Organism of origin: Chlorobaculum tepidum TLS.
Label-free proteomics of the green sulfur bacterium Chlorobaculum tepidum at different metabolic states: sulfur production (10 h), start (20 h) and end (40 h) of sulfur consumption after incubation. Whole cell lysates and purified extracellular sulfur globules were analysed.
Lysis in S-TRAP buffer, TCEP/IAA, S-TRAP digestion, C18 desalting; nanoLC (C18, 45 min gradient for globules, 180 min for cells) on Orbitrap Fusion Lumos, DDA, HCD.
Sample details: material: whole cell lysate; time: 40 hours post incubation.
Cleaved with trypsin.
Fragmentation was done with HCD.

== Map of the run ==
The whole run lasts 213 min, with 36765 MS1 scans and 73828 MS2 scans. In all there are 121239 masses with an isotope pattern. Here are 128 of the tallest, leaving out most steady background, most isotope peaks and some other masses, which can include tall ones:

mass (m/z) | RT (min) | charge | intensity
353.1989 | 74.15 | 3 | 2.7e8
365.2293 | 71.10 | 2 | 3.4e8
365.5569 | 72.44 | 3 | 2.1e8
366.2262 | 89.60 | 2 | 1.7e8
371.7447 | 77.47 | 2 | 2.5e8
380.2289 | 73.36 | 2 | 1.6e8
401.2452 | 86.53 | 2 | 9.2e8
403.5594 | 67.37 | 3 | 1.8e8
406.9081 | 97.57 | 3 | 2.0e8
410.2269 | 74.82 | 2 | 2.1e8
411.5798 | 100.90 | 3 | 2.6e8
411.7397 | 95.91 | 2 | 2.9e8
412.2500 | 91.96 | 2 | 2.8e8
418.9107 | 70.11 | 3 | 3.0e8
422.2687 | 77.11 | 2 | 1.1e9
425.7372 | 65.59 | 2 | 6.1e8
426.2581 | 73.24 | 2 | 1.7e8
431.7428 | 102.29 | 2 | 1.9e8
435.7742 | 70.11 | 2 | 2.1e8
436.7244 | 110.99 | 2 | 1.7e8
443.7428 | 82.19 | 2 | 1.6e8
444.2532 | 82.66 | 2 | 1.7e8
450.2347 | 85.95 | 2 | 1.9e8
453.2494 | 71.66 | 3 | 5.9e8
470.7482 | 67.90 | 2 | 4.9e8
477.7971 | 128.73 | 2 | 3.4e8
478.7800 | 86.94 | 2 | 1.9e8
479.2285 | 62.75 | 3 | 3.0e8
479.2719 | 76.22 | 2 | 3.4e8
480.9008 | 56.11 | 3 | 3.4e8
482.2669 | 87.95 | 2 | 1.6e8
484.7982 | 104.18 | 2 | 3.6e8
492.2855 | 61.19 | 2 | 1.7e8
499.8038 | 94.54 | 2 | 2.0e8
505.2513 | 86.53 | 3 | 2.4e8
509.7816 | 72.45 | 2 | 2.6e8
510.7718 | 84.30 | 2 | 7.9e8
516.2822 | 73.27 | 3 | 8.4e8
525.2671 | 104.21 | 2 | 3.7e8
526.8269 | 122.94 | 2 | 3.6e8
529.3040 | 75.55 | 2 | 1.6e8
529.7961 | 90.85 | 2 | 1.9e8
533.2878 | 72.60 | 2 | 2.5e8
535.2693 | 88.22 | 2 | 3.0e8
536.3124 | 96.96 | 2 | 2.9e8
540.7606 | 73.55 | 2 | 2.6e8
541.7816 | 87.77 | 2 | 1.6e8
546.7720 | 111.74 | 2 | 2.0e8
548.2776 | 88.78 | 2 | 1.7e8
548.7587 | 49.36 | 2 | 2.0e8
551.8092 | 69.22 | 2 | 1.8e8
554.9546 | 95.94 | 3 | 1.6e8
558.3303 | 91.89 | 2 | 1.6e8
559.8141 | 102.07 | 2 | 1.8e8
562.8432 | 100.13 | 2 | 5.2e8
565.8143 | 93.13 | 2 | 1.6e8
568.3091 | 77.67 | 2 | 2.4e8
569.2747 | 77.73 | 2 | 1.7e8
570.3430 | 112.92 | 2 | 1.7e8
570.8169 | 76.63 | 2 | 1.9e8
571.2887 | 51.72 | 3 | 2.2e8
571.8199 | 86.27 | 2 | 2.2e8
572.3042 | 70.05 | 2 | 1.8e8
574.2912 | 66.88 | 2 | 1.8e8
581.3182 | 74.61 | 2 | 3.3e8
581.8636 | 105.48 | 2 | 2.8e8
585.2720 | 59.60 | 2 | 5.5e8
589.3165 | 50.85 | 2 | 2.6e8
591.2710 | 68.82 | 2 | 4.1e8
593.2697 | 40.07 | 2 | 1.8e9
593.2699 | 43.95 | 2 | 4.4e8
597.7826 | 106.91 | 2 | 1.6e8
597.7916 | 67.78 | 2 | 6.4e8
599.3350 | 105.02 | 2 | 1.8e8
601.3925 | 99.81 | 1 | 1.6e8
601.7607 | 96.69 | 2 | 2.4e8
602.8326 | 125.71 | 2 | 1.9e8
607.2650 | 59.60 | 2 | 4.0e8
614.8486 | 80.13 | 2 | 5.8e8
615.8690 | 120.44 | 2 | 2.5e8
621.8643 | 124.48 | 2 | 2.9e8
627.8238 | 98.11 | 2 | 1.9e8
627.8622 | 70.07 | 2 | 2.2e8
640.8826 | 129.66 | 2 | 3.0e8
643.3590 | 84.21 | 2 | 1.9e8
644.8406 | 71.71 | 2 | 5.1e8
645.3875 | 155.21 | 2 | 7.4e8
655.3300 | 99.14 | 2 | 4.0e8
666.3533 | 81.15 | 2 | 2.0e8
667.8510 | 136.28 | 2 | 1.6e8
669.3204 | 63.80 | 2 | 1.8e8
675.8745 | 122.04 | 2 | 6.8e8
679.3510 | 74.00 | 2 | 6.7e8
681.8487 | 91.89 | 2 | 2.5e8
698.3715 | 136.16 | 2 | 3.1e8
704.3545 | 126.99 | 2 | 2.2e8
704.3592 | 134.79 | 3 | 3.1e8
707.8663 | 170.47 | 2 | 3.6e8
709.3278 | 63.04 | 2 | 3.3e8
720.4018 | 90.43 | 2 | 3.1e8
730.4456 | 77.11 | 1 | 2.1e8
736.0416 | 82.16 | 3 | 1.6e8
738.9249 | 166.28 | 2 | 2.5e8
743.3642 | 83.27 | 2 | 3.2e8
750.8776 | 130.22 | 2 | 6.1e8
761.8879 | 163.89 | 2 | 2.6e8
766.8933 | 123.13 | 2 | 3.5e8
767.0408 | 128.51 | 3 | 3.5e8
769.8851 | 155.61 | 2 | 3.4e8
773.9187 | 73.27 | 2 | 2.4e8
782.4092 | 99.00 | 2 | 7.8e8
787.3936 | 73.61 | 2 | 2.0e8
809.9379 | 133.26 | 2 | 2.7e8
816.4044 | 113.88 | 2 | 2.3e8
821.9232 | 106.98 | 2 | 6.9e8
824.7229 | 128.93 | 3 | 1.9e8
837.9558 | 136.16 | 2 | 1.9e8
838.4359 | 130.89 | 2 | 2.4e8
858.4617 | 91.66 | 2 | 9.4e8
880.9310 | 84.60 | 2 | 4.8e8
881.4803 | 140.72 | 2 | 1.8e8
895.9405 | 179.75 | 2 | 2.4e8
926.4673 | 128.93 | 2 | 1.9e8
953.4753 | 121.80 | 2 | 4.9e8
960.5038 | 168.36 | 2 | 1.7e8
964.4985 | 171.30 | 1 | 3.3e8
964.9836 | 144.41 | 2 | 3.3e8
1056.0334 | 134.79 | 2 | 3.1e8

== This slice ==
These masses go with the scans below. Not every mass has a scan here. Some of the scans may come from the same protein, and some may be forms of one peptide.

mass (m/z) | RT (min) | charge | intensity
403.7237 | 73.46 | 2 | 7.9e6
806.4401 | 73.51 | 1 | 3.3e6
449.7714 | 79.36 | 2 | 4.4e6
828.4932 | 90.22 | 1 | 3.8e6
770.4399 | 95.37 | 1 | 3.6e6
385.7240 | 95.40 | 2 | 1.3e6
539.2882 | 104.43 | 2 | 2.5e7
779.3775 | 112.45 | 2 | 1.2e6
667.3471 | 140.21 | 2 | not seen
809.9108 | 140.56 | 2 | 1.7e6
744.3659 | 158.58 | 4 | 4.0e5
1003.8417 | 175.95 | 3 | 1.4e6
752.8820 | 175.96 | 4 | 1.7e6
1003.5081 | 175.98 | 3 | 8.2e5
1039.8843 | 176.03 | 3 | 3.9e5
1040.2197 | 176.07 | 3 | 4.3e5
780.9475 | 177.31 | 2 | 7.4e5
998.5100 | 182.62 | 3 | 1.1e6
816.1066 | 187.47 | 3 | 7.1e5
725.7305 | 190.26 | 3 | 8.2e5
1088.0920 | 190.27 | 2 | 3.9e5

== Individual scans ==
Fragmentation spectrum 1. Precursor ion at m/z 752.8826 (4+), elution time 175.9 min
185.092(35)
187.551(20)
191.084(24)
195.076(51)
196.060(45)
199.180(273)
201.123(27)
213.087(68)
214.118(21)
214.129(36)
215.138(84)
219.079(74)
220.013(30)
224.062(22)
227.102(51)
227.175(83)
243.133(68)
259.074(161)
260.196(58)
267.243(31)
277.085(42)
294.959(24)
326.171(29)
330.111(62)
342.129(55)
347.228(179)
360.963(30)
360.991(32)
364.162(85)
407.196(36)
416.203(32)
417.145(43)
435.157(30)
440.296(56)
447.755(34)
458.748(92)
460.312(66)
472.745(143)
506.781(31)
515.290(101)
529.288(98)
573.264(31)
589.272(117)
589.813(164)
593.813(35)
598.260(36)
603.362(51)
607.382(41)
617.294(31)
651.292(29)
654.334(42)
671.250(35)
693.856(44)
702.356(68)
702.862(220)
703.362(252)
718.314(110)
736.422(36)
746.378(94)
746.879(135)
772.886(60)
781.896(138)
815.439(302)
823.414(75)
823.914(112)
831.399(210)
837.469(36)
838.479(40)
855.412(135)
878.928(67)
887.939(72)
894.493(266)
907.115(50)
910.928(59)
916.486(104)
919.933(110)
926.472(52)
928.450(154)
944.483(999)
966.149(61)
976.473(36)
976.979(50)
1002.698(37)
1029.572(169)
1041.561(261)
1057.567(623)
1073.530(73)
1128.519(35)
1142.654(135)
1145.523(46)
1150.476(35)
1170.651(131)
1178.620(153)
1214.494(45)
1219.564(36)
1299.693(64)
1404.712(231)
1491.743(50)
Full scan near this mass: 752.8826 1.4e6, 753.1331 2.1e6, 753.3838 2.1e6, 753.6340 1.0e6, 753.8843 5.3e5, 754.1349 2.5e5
ID: LLGRYPDELLEM(ox)ASPEHFGTEFLSLK
Probability correct: 99%
Fragment matches: 185.09: SP internal, 191.08: M(ox)A-CO internal, 199.18: a2, 201.12: LS internal, 213.09: PD internal, 214.13: GR internal, 215.14: EL-CO internal, 219.08: M(ox)A internal, 227.10: PE internal, 227.18: b2, 243.13: EL internal, 259.07: EM(ox)-H2O internal, 260.20: y2, 277.09: EM(ox) internal, 342.13: PDE internal, 347.23: y3, 364.16: PEH internal, 435.16: EM(ox)AS internal, 440.30: b4, 460.31: y4, 472.75: b8(2+), 529.29: b9(2+), 589.81: y10(2+), 603.36: b5, 607.38: y5, 654.33: y11(2+), 693.86: y12-H2O(2+), 702.86: y12(2+), 703.36: y12(2+) isotope, 736.42: y6, 746.38: y13(2+), 746.88: y13(2+) isotope, 772.89: y14-H2O(2+), 781.90: y14(2+), 815.44: b7, 823.41: y15-CH4SO(2+), 823.91: y15-CH4SO(2+) isotope, 837.47: y7, 855.41: y15(2+), 887.94: y16-CH4SO(2+), 894.49: y8, 910.93: y16-H2O(2+), 916.49: a8, 919.93: y16(2+), 926.47: b8-H2O, 944.48: b8, 976.47: y17(2+), 976.98: y17(2+) isotope, 1029.57: a9, 1041.56: y9, 1057.57: b9, 1142.65: a10, 1170.65: b10, 1178.62: y10, 1299.69: b11, 1404.71: y12, 1491.74: y13

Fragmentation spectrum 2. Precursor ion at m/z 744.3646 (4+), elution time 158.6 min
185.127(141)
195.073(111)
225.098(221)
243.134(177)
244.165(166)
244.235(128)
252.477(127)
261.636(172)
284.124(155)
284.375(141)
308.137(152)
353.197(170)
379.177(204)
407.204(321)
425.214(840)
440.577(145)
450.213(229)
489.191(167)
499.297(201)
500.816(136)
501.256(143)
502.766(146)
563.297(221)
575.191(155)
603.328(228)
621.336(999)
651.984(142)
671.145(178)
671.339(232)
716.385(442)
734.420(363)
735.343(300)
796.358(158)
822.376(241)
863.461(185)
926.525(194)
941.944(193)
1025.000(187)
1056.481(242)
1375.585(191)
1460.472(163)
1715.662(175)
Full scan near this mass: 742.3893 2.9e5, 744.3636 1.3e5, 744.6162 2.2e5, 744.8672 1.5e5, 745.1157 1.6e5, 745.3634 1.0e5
ID: HSTVPVIETGAGIVHTYFDQSGDLAM(ox)GR
Probability correct: 99%
Fragment matches: 185.13: LA internal, 225.10: b2, 243.13: IE internal, 261.64: b5(2+), 308.14: b3-H2O, 379.18: y3, 407.20: b4-H2O, 425.21: b4, 450.21: y4, 499.30: y5-CH4SO, 563.30: y5, 603.33: b6-H2O, 621.34: b6, 651.98: y18(3+), 734.42: b7, 735.34: y7, 822.38: y8, 863.46: b8, 941.94: y17(2+), 1056.48: y20(2+), 1375.59: y12

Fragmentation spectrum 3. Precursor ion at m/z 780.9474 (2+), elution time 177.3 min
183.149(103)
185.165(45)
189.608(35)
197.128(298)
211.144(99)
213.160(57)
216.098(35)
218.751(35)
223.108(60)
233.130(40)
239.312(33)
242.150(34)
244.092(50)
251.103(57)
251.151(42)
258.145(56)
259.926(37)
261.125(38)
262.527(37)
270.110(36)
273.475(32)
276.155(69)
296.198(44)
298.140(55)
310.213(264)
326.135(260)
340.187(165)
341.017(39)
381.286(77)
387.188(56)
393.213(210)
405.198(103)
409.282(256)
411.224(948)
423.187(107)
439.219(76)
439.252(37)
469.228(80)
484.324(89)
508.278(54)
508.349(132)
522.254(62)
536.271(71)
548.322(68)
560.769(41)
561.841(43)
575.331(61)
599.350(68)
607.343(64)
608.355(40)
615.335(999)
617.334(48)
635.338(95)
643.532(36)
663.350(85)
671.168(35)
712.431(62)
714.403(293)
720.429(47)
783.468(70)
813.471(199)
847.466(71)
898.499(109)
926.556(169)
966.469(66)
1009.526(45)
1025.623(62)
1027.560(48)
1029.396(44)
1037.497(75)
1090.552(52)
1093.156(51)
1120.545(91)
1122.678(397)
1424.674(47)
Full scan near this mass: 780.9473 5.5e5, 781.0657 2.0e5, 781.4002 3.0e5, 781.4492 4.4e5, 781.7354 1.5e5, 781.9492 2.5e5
ID: ID(-h2o)DLPVLVVPLEEK
Probability correct: 45%
Other contenders: IDD(-h2o)LPVLVVPLEEK, probability 45%
The peaks do not settle the modification site.
Fragment matches for the first candidate: 258.15: y2-H2O, 276.16: y2, 296.20: VVP internal, 298.14: a3, 310.21: LPV internal, 326.14: b3, 340.19: PLE internal, 387.19: y3-H2O, 405.20: y3, 409.28: PVLV internal, 411.22: a4, 423.19: D(-h2o)DLP internal, 439.22: b4, 439.25: VPLE internal, 469.23: PLEE internal, 508.28: a5, 508.35: PVLVV internal, 536.27: b5, 561.84: y10(2+), 607.34: a6, 615.34: y5, 617.33: b6-H2O, 635.34: b6, 714.40: y6, 813.47: y7, 926.56: y8, 1025.62: y9, 1122.68: y10

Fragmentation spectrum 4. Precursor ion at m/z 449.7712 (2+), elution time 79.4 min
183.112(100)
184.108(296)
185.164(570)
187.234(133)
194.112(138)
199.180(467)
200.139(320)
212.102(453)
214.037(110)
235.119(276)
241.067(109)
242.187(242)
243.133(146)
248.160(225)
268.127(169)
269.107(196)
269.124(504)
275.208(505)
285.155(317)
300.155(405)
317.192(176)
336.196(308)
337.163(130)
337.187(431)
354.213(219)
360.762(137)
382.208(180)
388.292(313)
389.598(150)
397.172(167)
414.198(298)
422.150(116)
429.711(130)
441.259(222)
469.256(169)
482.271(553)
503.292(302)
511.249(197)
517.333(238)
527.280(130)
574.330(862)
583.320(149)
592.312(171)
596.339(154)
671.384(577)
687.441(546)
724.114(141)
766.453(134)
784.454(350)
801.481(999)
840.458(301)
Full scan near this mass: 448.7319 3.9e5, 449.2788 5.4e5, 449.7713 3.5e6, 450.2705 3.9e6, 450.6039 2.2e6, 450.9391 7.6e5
ID: PNGLELKK
Probability correct: 99%
Fragment matches: 184.11: a2, 212.10: b2, 269.12: b3, 275.21: y2, 285.16: NGL internal, 300.16: GLE internal, 354.21: a4, 382.21: b4, 388.29: y3, 414.20: NGLE internal, 441.26: p-NH3(2+), 511.25: b5, 517.33: y4, 687.44: y6, 784.45: y7-NH3, 801.48: y7

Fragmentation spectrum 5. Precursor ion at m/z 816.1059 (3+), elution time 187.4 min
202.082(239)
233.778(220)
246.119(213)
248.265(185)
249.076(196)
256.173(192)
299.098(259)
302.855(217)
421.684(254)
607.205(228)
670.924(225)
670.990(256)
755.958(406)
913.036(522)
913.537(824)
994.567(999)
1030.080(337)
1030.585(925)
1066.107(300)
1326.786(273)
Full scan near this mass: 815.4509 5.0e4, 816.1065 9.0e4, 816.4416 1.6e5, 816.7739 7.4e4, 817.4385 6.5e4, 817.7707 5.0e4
ID: GGSDAAYSNIAIVNLIQTVIRDR
Probability correct: 90%
Fragment matches: 202.08: b3, 299.10: b4-H2O, 755.96: y13(2+), 913.04: y16(2+), 913.54: y16(2+) isotope, 994.57: y17(2+), 1030.08: y18(2+), 1326.79: y11

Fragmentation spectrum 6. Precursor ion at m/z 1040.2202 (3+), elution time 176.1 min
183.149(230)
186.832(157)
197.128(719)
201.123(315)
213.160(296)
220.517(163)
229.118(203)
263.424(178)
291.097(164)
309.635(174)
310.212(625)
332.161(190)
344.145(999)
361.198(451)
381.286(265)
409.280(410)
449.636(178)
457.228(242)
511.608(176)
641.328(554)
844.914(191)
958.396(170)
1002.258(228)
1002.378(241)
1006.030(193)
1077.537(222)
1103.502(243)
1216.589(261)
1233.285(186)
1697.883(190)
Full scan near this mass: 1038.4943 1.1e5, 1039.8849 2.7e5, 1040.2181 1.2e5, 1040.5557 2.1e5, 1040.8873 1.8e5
ID: IDDLPVLVVPLEEKNVQIFADEPAYYK with an M+1 precursor
Probability correct: 90%
Fragment matches: 201.12: a2, 229.12: b2, 310.21: LPV internal, 332.16: PAY internal, 344.15: b3, 409.28: PVLV internal, 457.23: b4, 641.33: y5, 1077.54: y18(2+), 1103.50: y9, 1216.59: y10

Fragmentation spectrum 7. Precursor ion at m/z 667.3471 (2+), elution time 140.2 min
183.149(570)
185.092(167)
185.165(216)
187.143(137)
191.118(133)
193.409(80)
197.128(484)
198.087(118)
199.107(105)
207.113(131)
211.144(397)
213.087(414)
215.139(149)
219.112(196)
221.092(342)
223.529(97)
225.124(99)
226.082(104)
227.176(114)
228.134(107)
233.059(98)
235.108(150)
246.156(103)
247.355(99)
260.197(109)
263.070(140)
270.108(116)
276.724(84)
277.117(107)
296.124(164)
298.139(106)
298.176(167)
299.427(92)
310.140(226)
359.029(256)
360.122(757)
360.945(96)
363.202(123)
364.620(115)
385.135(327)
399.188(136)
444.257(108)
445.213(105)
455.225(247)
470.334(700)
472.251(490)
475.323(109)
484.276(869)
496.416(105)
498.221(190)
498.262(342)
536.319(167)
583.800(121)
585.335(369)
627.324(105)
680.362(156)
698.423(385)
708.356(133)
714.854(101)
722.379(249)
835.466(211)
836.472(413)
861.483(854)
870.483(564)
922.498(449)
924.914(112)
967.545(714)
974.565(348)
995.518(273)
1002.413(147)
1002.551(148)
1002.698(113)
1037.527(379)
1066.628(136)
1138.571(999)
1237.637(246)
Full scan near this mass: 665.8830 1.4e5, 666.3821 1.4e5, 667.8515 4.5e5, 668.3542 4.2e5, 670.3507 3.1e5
ID: PDM(ox)IYLLPAER
Probability correct: 99%
Fragment matches: 185.09: a2, 213.09: b2, 296.12: b3-CH4SO, 298.14: PAE internal, 360.12: b3, 455.23: y4-NH3, 472.25: y4, 585.34: y5, 698.42: y6, 861.48: y7, 974.57: y8

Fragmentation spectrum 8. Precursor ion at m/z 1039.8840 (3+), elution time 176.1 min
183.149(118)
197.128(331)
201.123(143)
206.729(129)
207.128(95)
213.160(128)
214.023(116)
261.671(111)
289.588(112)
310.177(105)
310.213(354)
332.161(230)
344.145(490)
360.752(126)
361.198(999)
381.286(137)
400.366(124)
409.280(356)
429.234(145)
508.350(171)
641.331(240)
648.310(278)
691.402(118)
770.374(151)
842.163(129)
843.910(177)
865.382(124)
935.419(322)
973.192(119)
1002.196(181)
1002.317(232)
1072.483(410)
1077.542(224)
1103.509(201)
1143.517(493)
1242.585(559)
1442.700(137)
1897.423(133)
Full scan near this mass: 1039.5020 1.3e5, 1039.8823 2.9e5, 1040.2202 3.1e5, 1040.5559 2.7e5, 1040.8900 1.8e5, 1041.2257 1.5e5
ID: IDDLPVLVVPLEEKNVQIFADEPAYYK
Probability correct: 60%
Fragment matches: 201.12: a2, 310.18: y2, 344.15: b3, 641.33: y5, 770.37: y6, 1002.20: y26(3+), 1077.54: y18(2+), 1103.51: y9

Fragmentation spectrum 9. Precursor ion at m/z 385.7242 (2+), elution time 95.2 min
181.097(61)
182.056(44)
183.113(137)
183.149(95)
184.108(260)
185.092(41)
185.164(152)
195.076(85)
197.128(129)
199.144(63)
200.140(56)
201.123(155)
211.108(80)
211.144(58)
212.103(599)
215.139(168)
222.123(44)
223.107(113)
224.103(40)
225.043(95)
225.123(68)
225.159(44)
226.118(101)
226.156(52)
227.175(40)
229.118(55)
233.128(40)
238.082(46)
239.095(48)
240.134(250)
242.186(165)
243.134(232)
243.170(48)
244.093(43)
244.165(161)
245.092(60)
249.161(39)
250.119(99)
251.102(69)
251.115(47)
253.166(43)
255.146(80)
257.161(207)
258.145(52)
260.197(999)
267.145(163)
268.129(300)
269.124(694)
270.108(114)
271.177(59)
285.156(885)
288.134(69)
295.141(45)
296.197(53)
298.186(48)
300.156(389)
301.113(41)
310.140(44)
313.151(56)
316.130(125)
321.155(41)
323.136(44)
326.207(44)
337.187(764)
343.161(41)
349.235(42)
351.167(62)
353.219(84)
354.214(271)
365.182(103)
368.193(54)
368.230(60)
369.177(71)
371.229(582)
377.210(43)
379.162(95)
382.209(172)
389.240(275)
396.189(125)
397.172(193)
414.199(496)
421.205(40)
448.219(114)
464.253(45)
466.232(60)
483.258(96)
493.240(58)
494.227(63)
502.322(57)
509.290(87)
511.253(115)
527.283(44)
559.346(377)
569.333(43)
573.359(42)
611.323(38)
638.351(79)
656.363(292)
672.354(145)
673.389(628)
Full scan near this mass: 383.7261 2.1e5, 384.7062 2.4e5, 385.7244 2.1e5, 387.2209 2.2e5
Relative to scan 4, this peptide measures about 128.09 Da lighter. Shared peaks include scan 4's b2, b3, b4 and b5. Moved by the same mass: that scan's y3 to 260.20 (y2 here), y4 to 389.24 (y3 here), y6 to 559.35 (y5 here), y7 to 673.39 (y6 here).
ID: PNGLELK
Probability correct: 98%
Fragment matches: 184.11: a2, 195.08: b2-NH3, 212.10: b2, 242.19: y2-H2O, 243.17: y2-NH3, 251.12: b3-H2O, 260.20: y2, 269.12: b3, 285.16: NGL internal, 300.16: GLE internal, 354.21: a4, 365.18: b4-NH3, 371.23: y3-H2O, 377.21: p-NH3(2+), 382.21: b4, 389.24: y3, 414.20: NGLE internal, 483.26: a5, 493.24: b5-H2O, 494.23: b5-NH3, 502.32: y4, 511.25: b5, 559.35: y5, 656.36: y6-NH3, 673.39: y6

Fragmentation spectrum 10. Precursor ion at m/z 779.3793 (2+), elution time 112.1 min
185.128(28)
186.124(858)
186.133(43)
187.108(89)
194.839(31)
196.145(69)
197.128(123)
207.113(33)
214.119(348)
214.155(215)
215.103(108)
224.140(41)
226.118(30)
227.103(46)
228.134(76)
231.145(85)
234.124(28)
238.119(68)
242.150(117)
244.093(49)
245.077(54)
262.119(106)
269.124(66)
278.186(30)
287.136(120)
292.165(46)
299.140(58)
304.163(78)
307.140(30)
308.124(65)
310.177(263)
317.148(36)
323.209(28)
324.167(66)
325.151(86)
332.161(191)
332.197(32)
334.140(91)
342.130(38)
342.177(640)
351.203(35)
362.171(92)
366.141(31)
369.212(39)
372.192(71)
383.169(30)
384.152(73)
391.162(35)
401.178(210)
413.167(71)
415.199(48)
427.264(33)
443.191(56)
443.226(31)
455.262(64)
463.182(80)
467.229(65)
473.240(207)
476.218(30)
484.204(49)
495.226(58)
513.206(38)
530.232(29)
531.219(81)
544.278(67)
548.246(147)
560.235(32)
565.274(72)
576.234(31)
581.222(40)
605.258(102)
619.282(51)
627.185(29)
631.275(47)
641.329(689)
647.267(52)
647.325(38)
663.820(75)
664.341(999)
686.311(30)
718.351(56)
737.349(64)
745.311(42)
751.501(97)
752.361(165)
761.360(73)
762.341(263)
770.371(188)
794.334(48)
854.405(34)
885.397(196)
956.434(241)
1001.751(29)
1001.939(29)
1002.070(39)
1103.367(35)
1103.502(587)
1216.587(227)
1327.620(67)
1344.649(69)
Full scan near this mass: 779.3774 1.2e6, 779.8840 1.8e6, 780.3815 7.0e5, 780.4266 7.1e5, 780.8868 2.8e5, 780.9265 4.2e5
ID: NVQIFADEPAYYK
Probability correct: 99%
Fragment matches: 186.12: a2, 214.12: b2, 214.16: QI-CO internal, 227.10: EP internal, 228.13: VQ internal, 242.15: QI internal, 245.08: DE internal, 292.17: y2-H2O, 310.18: y2, 324.17: b3-H2O, 325.15: b3-NH3, 332.16: PAY internal, 332.20: IFA internal, 334.14: FAD internal, 342.13: DEP internal, 342.18: b3, 413.17: ADEP internal, 427.26: a4, 455.26: b4, 463.18: FADE internal, 473.24: y3, 495.23: PAYY internal, 544.28: y4, 641.33: y5, 663.82: y11-H2O(2+), 752.36: y6-H2O, 770.37: y6, 885.40: y7, 956.43: y8, 1103.50: y9, 1216.59: y10, 1327.62: y11-NH3, 1344.65: y11

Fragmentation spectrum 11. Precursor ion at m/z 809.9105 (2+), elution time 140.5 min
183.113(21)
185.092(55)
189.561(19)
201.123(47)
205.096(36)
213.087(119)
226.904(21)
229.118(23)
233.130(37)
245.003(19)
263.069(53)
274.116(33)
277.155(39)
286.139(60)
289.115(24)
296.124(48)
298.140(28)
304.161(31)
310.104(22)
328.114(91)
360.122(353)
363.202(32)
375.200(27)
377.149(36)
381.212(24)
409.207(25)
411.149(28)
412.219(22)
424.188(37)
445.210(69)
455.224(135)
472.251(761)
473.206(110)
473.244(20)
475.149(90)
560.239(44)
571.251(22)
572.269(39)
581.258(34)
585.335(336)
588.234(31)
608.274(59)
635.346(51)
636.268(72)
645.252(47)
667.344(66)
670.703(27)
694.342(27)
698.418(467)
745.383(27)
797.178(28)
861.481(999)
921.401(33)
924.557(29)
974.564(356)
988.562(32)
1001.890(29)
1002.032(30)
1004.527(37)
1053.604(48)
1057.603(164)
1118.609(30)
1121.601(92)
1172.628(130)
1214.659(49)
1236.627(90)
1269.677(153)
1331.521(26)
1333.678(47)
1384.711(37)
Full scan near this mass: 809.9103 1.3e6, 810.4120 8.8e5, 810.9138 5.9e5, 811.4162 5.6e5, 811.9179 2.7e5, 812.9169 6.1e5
Compared with scan 7, the neutral mass is about 285.13 Da heavier. Recurring here: scan 7's y4, y5, y6, y7 and y8. Shifted by that mass: that scan's b3 to 645.25 (b6 here).
ID: GLDPDM(ox)IYLLPAER
Probability correct: 99%
Fragment matches: 185.09: DP-CO internal, 201.12: LD-CO internal, 213.09: DP internal, 229.12: LD internal, 263.07: DM(ox) internal, 277.16: IY internal, 286.14: b3, 298.14: PAE internal, 304.16: y2, 328.11: DPD internal, 360.12: PDM(ox) internal, 375.20: y3, 424.19: M(ox)IY internal, 455.22: y4-NH3, 472.25: y4, 473.21: PDM(ox)I internal, 475.15: DPDM(ox) internal, 581.26: b6-CH4SO, 585.34: y5, 635.35: y11-CH4SO(2+), 636.27: PDM(ox)IY internal, 645.25: b6, 667.34: y11(2+), 694.34: b7-CH4SO, 698.42: y6, 861.48: y7, 921.40: b8, 974.56: y8, 1057.60: y9-CH4SO, 1121.60: y9, 1172.63: y10-CH4SO, 1236.63: y10, 1269.68: y11-CH4SO, 1333.68: y11, 1384.71: y12-CH4SO

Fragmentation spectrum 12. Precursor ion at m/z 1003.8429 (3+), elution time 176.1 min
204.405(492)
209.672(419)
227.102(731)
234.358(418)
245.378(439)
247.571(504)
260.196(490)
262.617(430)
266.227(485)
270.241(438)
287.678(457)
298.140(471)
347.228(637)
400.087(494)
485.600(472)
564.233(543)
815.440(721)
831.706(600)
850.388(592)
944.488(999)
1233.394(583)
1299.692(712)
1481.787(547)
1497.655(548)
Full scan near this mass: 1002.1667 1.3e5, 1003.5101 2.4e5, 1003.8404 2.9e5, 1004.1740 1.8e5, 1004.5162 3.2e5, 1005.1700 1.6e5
ID: LLGRYPDELLEM(ox)ASPEHFGTEFLSLK with an M+1 precursor
Probability correct: 60%
Fragment matches: 260.20: y2, 347.23: y3, 815.44: b7, 944.49: b8, 1299.69: b11

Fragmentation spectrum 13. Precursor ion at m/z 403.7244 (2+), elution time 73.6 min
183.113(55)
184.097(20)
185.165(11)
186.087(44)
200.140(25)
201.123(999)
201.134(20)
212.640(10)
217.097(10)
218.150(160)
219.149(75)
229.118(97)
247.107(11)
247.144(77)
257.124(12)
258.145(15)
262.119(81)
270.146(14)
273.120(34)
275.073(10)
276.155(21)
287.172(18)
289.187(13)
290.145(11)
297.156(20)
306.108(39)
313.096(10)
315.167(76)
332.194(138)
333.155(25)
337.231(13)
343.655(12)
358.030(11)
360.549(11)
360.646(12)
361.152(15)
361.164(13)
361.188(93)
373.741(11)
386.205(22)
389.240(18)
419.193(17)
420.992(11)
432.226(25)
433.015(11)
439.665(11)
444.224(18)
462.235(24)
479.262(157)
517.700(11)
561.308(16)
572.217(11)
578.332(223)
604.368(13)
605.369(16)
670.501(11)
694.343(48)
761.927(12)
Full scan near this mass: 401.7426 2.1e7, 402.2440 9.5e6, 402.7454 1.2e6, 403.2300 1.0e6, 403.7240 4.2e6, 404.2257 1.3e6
ID: DIVFNAK
Probability correct: 95%
Fragment matches: 186.09: NA internal, 200.14: y2-H2O, 201.12: a2, 218.15: y2, 219.15: VF-CO internal, 229.12: b2, 247.14: VF internal, 262.12: FN internal, 315.17: y3-NH3, 332.19: y3, 333.16: FNA internal, 361.19: VFN internal, 432.23: VFNA internal, 462.24: y4-NH3, 479.26: y4, 561.31: y5-NH3, 578.33: y5

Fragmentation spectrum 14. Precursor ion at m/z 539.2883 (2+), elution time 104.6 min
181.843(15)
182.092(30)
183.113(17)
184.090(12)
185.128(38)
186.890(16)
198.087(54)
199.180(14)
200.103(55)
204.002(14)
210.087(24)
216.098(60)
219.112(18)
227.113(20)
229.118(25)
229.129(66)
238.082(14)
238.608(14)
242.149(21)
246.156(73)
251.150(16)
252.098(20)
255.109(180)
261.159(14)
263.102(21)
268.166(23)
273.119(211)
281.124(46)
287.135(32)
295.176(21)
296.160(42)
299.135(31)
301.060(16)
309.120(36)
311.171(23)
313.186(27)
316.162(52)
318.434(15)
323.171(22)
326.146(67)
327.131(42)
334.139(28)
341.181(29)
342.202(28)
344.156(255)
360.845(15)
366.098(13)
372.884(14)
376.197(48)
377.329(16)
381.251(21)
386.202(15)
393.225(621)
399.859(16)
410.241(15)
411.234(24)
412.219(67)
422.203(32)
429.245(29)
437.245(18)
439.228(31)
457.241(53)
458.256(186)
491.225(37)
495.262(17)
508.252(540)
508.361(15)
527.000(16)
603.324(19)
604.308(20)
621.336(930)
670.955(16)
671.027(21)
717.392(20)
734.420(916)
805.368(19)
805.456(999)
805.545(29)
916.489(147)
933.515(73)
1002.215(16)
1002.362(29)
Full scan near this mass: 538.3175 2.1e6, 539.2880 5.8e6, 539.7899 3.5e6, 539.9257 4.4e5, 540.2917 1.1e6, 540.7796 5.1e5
ID: GSQALIDFAR
Probability correct: 99%
Fragment matches: 185.13: AL internal, 198.09: SQ-H2O internal, 200.10: QA internal, 216.10: SQ internal, 219.11: FA internal, 229.12: ID internal, 229.13: y2-NH3, 246.16: y2, 255.11: b3-H2O, 263.10: DF internal, 273.12: b3, 287.14: SQA internal, 311.17: y5(2+), 313.19: QAL internal, 316.16: a4, 326.15: b4-H2O, 327.13: b4-NH3, 334.14: DFA internal, 342.20: LID internal, 344.16: b4, 376.20: y3-NH3, 393.23: y3, 429.25: a5, 439.23: b5-H2O, 457.24: b5, 458.26: y8-H2O(2+), 491.23: y4-NH3, 508.25: y4, 603.32: y5-H2O, 604.31: y5-NH3, 621.34: y5, 717.39: y6-NH3, 734.42: y6, 805.46: y7, 916.49: y8-NH3, 933.52: y8

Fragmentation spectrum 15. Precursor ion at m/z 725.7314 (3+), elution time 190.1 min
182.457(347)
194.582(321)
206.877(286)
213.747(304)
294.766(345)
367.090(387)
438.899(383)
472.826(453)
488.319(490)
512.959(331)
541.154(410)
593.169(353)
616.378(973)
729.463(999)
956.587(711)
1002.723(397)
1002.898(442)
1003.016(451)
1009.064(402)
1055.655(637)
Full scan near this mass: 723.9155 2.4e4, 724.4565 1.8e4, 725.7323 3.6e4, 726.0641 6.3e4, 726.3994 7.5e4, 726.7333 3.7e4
ID: GGSDAAYSNIAIVNLIQTVIR
Probability correct: 90%
Fragment matches: 488.32: y4, 616.38: y5, 729.46: y6, 956.59: y8, 1055.66: y9

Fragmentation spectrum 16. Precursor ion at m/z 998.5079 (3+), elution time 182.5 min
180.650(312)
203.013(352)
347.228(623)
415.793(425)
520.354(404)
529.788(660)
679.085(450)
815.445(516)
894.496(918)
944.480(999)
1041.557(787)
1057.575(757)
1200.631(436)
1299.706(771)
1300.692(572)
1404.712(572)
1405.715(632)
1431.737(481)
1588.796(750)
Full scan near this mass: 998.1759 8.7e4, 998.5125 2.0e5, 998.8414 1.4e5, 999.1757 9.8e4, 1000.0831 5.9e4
ID: LLGRYPDELLEMASPEHFGTEFLSLK with an M+1 precursor
Probability correct: 90%
Fragment matches: 347.23: y3, 815.45: b7, 894.50: y8, 944.48: b8, 1041.56: y9, 1057.58: b9, 1299.71: b11, 1404.71: y12, 1405.72: y12 isotope, 1588.80: b14

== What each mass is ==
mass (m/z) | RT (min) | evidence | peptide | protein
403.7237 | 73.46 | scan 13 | DIVFNAK | proA
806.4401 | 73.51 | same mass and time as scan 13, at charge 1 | DIVFNAK | proA
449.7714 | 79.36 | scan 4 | PNGLELKK | proA
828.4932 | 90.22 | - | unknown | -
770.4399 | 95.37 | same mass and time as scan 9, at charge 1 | PNGLELK | proA
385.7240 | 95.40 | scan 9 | PNGLELK | proA
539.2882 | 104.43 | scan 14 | GSQALIDFAR | proA
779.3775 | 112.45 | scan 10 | NVQIFADEPAYYK | proA
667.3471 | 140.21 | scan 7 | PDM(ox)IYLLPAER | proA
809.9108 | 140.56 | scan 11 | GLDPDM(ox)IYLLPAER | proA
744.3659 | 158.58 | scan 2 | HSTVPVIETGAGIVHTYFDQSGDLAM(ox)GR | proA
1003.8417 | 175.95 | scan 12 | LLGRYPDELLEM(ox)ASPEHFGTEFLSLK with an M+1 precursor (uncertain) | proA, if the peptide is right
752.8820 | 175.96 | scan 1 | LLGRYPDELLEM(ox)ASPEHFGTEFLSLK | proA
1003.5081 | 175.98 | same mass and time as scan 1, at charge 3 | LLGRYPDELLEM(ox)ASPEHFGTEFLSLK | proA
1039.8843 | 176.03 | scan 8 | IDDLPVLVVPLEEKNVQIFADEPAYYK (uncertain) | proA, if the peptide is right
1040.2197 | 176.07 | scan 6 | IDDLPVLVVPLEEKNVQIFADEPAYYK with an M+1 precursor | proA
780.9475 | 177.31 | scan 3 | ID(-h2o)DLPVLVVPLEEK (site uncertain) | proA
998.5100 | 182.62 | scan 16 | LLGRYPDELLEMASPEHFGTEFLSLK with an M+1 precursor | proA
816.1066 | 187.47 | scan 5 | GGSDAAYSNIAIVNLIQTVIRDR | proA
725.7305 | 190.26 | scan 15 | GGSDAAYSNIAIVNLIQTVIR | proA
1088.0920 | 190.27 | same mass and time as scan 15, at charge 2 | GGSDAAYSNIAIVNLIQTVIR | proA

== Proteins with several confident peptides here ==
- Scans 1, 2, 3, 4, 5, 6, 7, 9, 10, 11, 13, 14, 15 and 16: 13 peptides of Gamma-glutamyl phosphate reductase (proA, Q8KCE9). These scans cover residues 102-109, 146-182, 202-211, 213-247 and 267-319 of its 420 residues. Scans 8 and 12 may belong here too.